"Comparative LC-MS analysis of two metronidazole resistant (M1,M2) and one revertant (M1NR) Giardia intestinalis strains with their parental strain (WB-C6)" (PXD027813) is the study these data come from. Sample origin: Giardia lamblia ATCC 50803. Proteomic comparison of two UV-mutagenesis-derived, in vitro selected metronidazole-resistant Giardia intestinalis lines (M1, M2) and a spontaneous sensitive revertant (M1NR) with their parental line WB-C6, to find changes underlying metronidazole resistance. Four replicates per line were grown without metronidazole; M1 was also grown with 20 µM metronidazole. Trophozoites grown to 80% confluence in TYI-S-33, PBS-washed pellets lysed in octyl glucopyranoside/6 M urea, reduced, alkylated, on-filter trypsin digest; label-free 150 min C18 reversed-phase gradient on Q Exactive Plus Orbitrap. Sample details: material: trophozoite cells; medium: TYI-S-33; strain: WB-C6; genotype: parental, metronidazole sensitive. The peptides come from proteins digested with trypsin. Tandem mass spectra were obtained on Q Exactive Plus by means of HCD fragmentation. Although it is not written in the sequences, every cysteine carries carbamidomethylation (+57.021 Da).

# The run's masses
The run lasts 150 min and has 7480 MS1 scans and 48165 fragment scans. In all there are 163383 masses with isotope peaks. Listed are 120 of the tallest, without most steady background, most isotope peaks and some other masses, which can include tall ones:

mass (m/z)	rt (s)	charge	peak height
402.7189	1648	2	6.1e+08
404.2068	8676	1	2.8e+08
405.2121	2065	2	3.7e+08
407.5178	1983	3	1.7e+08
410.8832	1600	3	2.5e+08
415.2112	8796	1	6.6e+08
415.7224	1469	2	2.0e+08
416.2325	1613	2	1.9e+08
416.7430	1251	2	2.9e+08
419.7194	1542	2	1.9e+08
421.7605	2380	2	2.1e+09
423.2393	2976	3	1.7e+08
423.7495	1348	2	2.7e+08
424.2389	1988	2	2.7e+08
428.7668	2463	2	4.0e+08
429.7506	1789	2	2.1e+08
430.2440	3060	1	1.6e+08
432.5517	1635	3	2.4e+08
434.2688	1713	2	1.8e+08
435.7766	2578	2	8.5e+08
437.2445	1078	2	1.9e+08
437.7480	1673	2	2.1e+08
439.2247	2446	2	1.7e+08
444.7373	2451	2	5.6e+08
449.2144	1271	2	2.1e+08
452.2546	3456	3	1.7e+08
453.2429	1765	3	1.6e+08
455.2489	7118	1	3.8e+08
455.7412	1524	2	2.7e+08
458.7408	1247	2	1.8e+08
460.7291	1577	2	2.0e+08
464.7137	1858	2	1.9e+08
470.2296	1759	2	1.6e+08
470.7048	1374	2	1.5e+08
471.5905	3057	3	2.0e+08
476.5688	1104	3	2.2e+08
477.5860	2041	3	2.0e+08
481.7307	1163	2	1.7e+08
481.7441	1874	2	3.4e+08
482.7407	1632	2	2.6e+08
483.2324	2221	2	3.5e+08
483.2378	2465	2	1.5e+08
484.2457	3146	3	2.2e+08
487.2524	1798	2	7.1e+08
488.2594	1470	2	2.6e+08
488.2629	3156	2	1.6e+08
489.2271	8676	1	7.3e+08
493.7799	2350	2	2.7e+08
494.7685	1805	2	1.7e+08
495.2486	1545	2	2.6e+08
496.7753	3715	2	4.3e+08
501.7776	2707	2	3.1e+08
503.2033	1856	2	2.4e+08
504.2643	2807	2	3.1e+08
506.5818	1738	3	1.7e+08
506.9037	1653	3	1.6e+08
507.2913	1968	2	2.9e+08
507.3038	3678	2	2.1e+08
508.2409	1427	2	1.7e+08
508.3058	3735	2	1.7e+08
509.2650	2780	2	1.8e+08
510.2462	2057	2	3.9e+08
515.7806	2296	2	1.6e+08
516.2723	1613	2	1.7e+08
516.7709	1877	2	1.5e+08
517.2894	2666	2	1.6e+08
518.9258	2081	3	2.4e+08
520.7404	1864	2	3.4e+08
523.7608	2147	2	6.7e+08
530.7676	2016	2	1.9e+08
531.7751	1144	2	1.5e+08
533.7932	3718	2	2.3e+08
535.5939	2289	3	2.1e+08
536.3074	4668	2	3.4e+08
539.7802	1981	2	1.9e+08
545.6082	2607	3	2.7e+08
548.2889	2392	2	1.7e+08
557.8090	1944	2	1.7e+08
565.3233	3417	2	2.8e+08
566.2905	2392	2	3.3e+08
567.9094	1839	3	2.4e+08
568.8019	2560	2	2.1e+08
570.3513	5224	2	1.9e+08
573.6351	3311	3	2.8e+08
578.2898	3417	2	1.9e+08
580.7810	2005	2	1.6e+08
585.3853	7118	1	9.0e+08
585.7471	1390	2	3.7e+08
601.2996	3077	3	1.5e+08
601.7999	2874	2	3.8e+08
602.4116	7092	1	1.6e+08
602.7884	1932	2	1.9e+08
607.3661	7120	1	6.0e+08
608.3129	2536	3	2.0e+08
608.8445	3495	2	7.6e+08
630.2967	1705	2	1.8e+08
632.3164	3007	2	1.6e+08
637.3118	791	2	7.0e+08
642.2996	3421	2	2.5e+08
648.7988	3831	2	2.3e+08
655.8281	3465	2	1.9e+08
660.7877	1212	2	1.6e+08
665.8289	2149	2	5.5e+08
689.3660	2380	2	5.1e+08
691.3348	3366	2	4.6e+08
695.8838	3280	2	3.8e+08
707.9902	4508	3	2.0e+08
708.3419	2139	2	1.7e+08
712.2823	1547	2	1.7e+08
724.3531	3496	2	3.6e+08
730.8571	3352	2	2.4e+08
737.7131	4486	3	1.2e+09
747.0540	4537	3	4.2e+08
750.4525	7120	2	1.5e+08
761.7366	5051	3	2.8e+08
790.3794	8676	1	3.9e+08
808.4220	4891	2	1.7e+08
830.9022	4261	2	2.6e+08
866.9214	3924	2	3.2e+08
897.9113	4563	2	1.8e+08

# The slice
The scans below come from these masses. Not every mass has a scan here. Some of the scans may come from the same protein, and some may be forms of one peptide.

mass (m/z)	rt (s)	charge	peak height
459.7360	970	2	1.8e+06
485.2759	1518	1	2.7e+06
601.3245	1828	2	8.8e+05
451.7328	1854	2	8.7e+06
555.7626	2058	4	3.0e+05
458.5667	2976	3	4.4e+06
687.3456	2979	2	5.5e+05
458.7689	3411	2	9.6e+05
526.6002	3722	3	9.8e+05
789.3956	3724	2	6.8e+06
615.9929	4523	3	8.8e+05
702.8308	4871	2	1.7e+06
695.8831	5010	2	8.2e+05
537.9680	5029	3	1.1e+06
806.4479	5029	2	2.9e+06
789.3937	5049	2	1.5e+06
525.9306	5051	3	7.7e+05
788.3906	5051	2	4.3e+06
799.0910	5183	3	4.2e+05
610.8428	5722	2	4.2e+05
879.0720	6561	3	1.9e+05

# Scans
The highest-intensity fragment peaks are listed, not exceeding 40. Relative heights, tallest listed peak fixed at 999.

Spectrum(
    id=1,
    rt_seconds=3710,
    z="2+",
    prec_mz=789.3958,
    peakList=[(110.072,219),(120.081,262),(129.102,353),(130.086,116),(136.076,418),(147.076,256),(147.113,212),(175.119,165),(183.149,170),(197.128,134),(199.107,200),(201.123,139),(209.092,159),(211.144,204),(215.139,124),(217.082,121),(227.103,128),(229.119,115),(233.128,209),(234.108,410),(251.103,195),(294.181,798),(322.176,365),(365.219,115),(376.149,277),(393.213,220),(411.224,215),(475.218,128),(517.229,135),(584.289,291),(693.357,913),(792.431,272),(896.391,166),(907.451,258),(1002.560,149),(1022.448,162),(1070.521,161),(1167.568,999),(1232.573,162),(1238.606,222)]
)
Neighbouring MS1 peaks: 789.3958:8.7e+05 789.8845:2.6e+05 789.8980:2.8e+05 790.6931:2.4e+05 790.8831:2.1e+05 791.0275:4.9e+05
Peak labels: y10 1167.568 | y6 693.357 | immonium Y 136.076 | b3-H2O 322.176 | y1-H2O 129.102 | y10++ 584.289 | int. PYD 376.149 | y7 792.431 | y8 907.451 | y11 1238.606 | b4-H2O 393.213 | b4 411.224 | y1 147.113 | int. PI 211.144 | a2 199.107 | int. PI-CO 183.149 | y9 1070.521 | b2-H2O 209.092 | int. VP 197.128 | int. PYDV 475.218 | b2 227.103 | y1-NH3 130.086
Putative peptide: EPIAPYDVPTNAYK [0.99]
From: Uncharacterized protein (GL50803_00113133, A8B6W4)

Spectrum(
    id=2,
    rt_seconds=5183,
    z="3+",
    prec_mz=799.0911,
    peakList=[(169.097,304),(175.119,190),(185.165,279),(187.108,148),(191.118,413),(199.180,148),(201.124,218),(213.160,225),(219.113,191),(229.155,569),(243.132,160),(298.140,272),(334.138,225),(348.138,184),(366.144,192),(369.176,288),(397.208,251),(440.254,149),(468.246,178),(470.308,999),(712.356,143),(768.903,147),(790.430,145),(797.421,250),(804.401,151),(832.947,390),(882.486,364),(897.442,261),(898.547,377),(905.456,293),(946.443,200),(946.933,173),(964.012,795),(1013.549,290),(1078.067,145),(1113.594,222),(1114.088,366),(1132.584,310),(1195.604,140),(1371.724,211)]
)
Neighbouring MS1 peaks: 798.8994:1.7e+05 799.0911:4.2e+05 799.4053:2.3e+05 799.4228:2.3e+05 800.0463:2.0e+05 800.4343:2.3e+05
Peak labels: y4 470.308 | y18++ 964.012 | y16++ 832.947 | y21++ 13C 1114.088 | y17++ 882.486 | b2 169.097 | b18++ 905.456 | y19++ 1013.549 | b4 369.176 | int. PAE 298.140 | int. PAEV 397.208 | y15++ 797.421 | y21++ 1113.594 | y1 175.119 | b5 468.246 | y20++ 1078.067 | b7-H2O 712.356
Putative peptide: APAEVYVAGWRPDLGAVGDPVVR picked at isotope +1 [0.99]
From: non-specific serine/threonine protein kinase (GL50803_00d101307, A0A644F5Z8)

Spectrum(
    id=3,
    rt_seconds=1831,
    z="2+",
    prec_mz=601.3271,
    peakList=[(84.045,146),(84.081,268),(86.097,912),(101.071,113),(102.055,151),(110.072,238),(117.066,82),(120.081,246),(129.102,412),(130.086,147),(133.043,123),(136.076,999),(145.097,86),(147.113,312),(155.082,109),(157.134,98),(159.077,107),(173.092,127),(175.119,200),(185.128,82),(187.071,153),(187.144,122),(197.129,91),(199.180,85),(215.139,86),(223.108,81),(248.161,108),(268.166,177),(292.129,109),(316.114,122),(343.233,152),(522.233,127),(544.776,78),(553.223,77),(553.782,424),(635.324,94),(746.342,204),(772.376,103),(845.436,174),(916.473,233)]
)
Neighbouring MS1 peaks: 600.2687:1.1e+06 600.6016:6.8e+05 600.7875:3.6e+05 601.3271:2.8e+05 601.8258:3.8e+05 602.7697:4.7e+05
Peak labels: immonium L/I 86.097 | y1-H2O 129.102 | y1 147.113 | immonium K-NH3 84.081 | y9 916.473 | b3-H2O 268.166 | y8 845.436 | y3 343.233 | y1-NH3 130.086 | b2 173.092 | b2-H2O 155.082 | a2 145.097
Putative peptide: ATLANDTTAPVK [0.90]
From: Uncharacterized protein (GL50803_0021048, A8BDT1)

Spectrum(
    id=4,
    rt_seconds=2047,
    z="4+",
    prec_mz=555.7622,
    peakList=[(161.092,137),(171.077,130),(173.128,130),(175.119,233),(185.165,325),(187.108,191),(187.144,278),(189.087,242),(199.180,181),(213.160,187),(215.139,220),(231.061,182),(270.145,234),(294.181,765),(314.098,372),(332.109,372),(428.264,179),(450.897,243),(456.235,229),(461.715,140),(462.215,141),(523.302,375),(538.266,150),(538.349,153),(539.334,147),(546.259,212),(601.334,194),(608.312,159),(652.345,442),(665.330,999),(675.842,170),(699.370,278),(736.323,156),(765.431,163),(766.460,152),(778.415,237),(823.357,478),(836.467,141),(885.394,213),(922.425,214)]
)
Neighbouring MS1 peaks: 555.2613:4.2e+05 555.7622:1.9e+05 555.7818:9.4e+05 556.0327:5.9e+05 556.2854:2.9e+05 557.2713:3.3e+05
Peak labels: none made
Putative peptide: none found

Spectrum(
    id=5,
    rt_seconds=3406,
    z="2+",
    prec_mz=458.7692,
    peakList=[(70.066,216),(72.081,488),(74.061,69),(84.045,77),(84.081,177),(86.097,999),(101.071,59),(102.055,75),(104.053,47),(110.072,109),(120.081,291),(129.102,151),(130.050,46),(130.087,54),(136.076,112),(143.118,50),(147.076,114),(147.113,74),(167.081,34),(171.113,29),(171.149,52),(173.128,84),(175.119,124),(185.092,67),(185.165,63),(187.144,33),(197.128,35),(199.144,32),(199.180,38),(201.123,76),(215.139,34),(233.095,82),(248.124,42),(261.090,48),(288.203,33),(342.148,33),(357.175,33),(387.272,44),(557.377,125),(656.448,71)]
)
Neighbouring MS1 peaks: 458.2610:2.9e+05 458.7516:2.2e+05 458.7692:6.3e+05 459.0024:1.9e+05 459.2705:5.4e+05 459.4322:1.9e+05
Peak labels: immonium L/I 86.097 | immonium V 72.081 | y5 557.377 | y1 175.119 | a2 233.095 | immonium E-H2O 84.045 | a1 102.055 | y6 656.448 | int. VV-CO 171.149 | int. VA-CO 143.118 | b2 261.090 | immonium M 104.053 | y3 387.272 | b3-H2O 342.148 | y2 288.203 | int. VV 199.144 | int. VA 171.113
Putative peptide: EMVVAVLR [0.75]
From: non-specific serine/threonine protein kinase (GL50803_00d101307, A0A644F5Z8), if the peptide is right

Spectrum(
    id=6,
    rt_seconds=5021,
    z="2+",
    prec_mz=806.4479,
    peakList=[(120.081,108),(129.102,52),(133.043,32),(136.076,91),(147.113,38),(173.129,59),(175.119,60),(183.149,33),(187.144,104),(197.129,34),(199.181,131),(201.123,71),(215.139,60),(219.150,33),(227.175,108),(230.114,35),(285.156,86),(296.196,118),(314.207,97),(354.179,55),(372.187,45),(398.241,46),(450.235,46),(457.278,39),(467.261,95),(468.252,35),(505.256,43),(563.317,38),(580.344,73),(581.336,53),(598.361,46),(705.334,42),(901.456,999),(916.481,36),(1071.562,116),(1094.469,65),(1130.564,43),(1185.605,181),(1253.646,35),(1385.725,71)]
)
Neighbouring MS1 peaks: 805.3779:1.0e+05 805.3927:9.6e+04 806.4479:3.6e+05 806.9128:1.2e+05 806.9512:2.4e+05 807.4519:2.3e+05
Peak labels: y8 901.456 | y11 1185.605 | a2 199.181 | b3-H2O 296.196 | y10 1071.562 | b2 227.175 | b3 314.207 | int. ING 285.156 | b6-H2O 580.344 | int. LS 201.123 | y13 1385.725 | y1 175.119 | int. LS-CO 173.129 | b6 598.361 | int. INGI 398.241 | int. SING 372.187 | y4 505.256 | y6 705.334 | int. PV 197.129
Putative peptide: ILSINGIPVAEAMQR [0.99]
From: Uncharacterized protein (GL50803_00113133, A8B6W4)

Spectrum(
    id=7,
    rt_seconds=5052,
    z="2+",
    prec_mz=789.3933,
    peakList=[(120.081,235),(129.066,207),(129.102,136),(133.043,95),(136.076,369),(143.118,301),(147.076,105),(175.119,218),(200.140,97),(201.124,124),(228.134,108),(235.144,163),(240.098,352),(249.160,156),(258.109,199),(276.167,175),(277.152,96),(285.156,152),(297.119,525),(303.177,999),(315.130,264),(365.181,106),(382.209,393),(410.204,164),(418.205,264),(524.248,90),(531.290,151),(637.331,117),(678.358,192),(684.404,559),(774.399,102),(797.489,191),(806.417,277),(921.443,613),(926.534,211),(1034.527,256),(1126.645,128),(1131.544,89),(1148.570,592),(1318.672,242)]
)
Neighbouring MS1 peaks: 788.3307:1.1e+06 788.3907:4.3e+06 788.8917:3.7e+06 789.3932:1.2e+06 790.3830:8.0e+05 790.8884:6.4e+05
Peak labels: y2 303.177 | y7 921.443 | y9 1148.570 | b3-H2O 297.119 | b2-H2O 240.098 | y6 806.417 | y3 418.205 | b3 315.130 | y8 1034.527 | y11 1318.672 | immonium F 120.081 | y1 175.119 | b2 258.109 | y5 678.358 | b4-H2O 410.204 | int. GIN 285.156 | y4 531.290 | b6-H2O 637.331 | int. IN 228.134 | int. IN-CO 200.140 | b5-H2O 524.248 | y9-NH3 1131.544
Putative peptide: EQGINIDQFIDQR picked at isotope +2 [0.99]
From: Uncharacterized protein (GL50803_00113133, A8B6W4)

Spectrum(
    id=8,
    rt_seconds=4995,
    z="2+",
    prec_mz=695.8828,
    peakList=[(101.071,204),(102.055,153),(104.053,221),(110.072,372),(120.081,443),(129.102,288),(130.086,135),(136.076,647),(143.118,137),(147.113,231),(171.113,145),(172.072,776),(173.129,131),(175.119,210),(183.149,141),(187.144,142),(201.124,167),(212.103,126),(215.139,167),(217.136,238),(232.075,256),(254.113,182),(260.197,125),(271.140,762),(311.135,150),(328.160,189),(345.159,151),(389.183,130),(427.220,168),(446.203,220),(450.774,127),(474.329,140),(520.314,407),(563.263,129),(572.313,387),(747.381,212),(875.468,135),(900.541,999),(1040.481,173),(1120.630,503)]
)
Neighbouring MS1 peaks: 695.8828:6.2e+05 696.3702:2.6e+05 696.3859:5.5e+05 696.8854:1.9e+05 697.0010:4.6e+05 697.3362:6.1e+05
Peak labels: y8 900.541 | b2 172.072 | b3 271.140 | immonium Y 136.076 | y10 1120.630 | y1-H2O 129.102 | y1 147.113 | b4 328.160 | b3-NH3 254.113 | int. PTID 427.220 | int. TI 215.139 | b4-NH3 311.135 | int. TI-CO 187.144 | y4 474.329 | y1-NH3 130.086 | y8++ 450.774 | y2 260.197
Putative peptide: NGVGYPTIDTLLK [0.99]
From: Uncharacterized protein (GL50803_00113133, A8B6W4)

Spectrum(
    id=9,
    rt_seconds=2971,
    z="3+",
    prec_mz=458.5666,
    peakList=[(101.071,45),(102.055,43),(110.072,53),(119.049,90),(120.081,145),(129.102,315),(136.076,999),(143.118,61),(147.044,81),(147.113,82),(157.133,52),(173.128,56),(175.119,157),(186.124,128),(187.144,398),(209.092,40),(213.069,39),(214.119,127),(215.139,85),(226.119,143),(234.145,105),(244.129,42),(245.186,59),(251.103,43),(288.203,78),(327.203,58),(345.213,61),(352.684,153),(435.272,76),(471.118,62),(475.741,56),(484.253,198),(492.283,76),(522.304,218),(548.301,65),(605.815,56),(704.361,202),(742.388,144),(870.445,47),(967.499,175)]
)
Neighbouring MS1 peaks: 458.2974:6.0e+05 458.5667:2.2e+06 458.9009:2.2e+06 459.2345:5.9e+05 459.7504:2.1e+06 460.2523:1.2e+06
Peak labels: immonium Y 136.076 | y4 522.304 | y8++ 484.253 | y8 967.499 | y1 175.119 | immonium F 120.081 | y6 742.388 | int. PQ 226.119 | y2 288.203 | y3 435.272 | y9++ 548.301 | y10++ 605.815 | y8-NH3++ 475.741 | y7 870.445 | immonium Q 101.071 | a2 251.103 | int. DK 244.129
Putative peptide: YDKPQGYSFIR [0.99]
From: Uncharacterized protein (GL50803_00113133, A8B6W4)

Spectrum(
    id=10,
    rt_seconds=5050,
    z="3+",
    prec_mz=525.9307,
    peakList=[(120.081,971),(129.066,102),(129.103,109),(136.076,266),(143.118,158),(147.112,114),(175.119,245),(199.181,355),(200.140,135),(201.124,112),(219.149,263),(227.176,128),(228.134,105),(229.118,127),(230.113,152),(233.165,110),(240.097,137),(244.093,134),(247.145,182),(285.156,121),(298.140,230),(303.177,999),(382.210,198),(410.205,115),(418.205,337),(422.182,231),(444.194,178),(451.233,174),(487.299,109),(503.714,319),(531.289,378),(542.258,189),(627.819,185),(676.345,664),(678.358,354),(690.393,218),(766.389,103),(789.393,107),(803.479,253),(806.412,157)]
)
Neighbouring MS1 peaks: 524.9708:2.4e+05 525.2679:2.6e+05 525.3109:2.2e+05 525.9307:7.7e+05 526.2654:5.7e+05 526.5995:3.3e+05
Peak labels: y2 303.177 | immonium F 120.081 | y4 531.289 | y5 678.358 | y3 418.205 | y1 175.119 | b5 542.258 | y6 806.412 | a2 230.113 | b2-H2O 240.097 | int. IN-CO 200.140 | int. DQ 244.093 | int. ID 229.118 | int. GIN 285.156 | b4-H2O 410.205 | int. ID-CO 201.124 | y6-NH3 789.393 | int. IN 228.134
Putative peptide: EQGINIDQFIDQR [0.99]
From: Uncharacterized protein (GL50803_00113133, A8B6W4)

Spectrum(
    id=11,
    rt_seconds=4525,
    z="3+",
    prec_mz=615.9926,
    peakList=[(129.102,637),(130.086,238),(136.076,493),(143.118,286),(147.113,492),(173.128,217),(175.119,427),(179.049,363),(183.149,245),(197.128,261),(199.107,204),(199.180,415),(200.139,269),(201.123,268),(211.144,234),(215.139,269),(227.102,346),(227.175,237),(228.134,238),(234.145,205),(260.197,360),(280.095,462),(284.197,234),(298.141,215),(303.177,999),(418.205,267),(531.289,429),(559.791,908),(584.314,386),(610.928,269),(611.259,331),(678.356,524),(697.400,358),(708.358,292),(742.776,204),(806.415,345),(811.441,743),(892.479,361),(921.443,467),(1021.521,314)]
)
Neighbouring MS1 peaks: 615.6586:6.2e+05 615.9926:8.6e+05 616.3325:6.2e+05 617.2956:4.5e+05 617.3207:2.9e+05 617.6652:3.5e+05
Peak labels: y2 303.177 | b7 811.441 | y5 678.356 | y7 921.443 | y4 531.289 | y1 175.119 | b5 584.314 | b6 697.400 | y6 806.415 | y3 418.205
Putative peptide: LREQGINIDQFIDQR picked at isotope +1 [0.99]
From: Uncharacterized protein (GL50803_00113133, A8B6W4)

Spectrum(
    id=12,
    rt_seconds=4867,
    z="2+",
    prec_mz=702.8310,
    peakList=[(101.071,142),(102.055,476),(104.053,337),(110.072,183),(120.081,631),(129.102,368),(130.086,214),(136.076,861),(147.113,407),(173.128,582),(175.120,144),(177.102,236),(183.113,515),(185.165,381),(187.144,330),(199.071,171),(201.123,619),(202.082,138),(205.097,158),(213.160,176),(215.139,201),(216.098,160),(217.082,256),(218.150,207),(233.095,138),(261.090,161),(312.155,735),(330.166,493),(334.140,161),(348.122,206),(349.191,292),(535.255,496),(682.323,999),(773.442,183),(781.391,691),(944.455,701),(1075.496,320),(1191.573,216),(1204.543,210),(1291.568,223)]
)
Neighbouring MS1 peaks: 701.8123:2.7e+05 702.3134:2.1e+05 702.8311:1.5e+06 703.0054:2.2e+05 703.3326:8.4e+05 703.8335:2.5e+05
Peak labels: y6 682.323 | immonium Y 136.076 | b3-H2O 312.155 | y8 944.455 | y7 781.391 | immonium F 120.081 | b2 201.123 | a2 173.128 | b2-H2O 183.113 | y5 535.255 | b3 330.166 | immonium E 102.055 | y1 147.113 | y1-H2O 129.102 | immonium M 104.053 | y9 1075.496 | y3 349.191 | int. SE 217.082 | int. FG-CO 177.102 | y11 1291.568 | y1-NH3 130.086 | y10 1204.543 | y2 218.150 | int. SEM 348.122 | int. SE-H2O 199.071 | int. EM 261.090 | int. FGE 334.140 | int. FG 205.097 | int. EM-CO 233.095
Putative peptide: LSEMYVFGEMAK [0.99]
From: Uncharacterized protein (GL50803_00113133, A8B6W4)

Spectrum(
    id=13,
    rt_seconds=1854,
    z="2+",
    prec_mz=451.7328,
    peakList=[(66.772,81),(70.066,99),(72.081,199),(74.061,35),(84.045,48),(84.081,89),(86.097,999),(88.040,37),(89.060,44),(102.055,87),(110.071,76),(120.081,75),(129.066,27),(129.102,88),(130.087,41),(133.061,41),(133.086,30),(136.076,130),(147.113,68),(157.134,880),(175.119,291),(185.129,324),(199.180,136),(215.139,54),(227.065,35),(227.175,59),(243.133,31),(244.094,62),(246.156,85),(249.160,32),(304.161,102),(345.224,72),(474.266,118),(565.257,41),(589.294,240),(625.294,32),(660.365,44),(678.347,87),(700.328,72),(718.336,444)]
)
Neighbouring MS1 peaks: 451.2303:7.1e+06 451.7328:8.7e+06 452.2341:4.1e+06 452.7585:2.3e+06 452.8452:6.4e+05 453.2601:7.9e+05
Peak labels: immonium L/I 86.097 | a2 157.134 | y6 718.336 | b2 185.129 | y1 175.119 | y5 589.294 | immonium V 72.081 | y4 474.266 | immonium E 102.055 | y2 246.156 | y3 345.224 | y6-H2O 700.328 | int. LE-CO 215.139 | immonium E-H2O 84.045 | immonium D 88.040 | int. LE 243.133
Putative peptide: ALEDEVAR [0.99]
From: non-specific serine/threonine protein kinase (GL50803_00d101307, A0A644F5Z8)

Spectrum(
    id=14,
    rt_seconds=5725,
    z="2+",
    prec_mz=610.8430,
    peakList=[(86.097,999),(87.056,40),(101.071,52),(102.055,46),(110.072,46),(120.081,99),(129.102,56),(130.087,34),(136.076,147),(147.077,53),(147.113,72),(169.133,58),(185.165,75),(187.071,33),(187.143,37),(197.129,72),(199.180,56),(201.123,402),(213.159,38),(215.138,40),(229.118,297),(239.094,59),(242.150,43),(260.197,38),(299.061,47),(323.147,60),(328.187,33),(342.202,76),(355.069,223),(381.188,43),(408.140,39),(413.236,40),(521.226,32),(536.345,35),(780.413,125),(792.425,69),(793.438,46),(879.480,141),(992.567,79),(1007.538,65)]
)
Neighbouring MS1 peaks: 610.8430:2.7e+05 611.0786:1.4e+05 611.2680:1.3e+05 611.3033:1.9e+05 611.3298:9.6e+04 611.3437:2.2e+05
Peak labels: immonium L/I 86.097 | a2 201.123 | b2 229.118 | immonium Y 136.076 | y7 879.480 | y6 780.413 | y8 992.567 | b3 342.202 | int. LV-CO 185.165 | y1 147.113 | y1-H2O 129.102 | immonium E 102.055 | int. DEY 408.140 | y2 260.197 | int. LV 213.159 | y4 536.345 | y1-NH3 130.087 | int. LVD 328.187 | int. DEYL 521.226
Putative peptide: DLLVDEYLLK [0.99]
From: Uncharacterized protein (GL50803_0021048, A8BDT1)

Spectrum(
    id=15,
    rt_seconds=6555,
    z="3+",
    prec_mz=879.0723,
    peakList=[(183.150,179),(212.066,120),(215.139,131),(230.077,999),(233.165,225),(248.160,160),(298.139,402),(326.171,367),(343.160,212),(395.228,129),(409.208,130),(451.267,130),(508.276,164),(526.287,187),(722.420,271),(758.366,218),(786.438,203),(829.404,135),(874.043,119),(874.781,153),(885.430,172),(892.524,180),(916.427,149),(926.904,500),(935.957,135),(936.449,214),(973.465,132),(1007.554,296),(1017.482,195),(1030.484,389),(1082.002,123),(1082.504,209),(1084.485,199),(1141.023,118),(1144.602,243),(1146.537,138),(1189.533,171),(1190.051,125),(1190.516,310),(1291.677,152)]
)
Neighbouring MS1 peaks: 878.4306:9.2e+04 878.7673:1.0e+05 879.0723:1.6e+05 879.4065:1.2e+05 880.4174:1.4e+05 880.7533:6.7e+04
Peak labels: b2 230.077 | y9 1007.554 | y6 722.420 | y10 1144.602 | b3 343.160 | y18++ 13C 1082.504 | y17++ 1017.482 | y8 892.524 | y15++ 885.430 | y11 1291.677 | y19++ 1146.537 | y16++ 935.957 | y3 451.267 | y18++ 1082.002 | b2-H2O 212.066
Putative peptide: DNIEEYTTDFDFHDAVSAIYLR picked at isotope +1 [0.99]
From: Uncharacterized protein (GL50803_00113133, A8B6W4)

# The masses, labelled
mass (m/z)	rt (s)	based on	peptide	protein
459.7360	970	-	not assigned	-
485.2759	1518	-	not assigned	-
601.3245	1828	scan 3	ATLANDTTAPVK	Uncharacterized protein (A8BDT1)
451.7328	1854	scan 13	ALEDEVAR	non-specific serine/threonine protein kinase (A0A644F5Z8)
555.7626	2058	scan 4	not assigned	-
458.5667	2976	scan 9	YDKPQGYSFIR	Uncharacterized protein (A8B6W4)
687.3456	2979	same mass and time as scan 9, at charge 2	YDKPQGYSFIR	Uncharacterized protein (A8B6W4)
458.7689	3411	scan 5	EMVVAVLR (uncertain)	non-specific serine/threonine protein kinase (A0A644F5Z8), if the peptide is right
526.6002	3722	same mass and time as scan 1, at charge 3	EPIAPYDVPTNAYK	Uncharacterized protein (A8B6W4)
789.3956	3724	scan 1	EPIAPYDVPTNAYK	Uncharacterized protein (A8B6W4)
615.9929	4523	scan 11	LREQGINIDQFIDQR picked at isotope +1	Uncharacterized protein (A8B6W4)
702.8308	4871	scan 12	LSEMYVFGEMAK	Uncharacterized protein (A8B6W4)
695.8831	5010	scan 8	NGVGYPTIDTLLK	Uncharacterized protein (A8B6W4)
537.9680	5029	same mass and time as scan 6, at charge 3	ILSINGIPVAEAMQR	Uncharacterized protein (A8B6W4)
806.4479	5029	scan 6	ILSINGIPVAEAMQR	Uncharacterized protein (A8B6W4)
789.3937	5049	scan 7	EQGINIDQFIDQR picked at isotope +2	Uncharacterized protein (A8B6W4)
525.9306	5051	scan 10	EQGINIDQFIDQR	Uncharacterized protein (A8B6W4)
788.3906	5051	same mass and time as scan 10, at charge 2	EQGINIDQFIDQR	Uncharacterized protein (A8B6W4)
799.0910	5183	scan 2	APAEVYVAGWRPDLGAVGDPVVR picked at isotope +1	non-specific serine/threonine protein kinase (A0A644F5Z8)
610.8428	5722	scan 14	DLLVDEYLLK	Uncharacterized protein (A8BDT1)
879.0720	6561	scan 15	DNIEEYTTDFDFHDAVSAIYLR picked at isotope +1	Uncharacterized protein (A8B6W4)

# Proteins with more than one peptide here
- Scans 1, 6, 7, 8, 9, 10, 11, 12 and 15: 8 peptides of Uncharacterized protein (GL50803_00113133, A8B6W4). These scans cover residues 45-83, 98-119, 127-137 and 175-204 of its 837 residues.
- Scans 2 and 13: 2 peptides of non-specific serine/threonine protein kinase (GL50803_00d101307, A0A644F5Z8). These scans cover residues 221-243 and 284-291 of its 309 residues. Scan 5 may belong here too.
- Scans 3 and 14: 2 peptides of Uncharacterized protein (GL50803_0021048, A8BDT1). These scans cover residues 779-790 and 3333-3342 of its 4034 residues.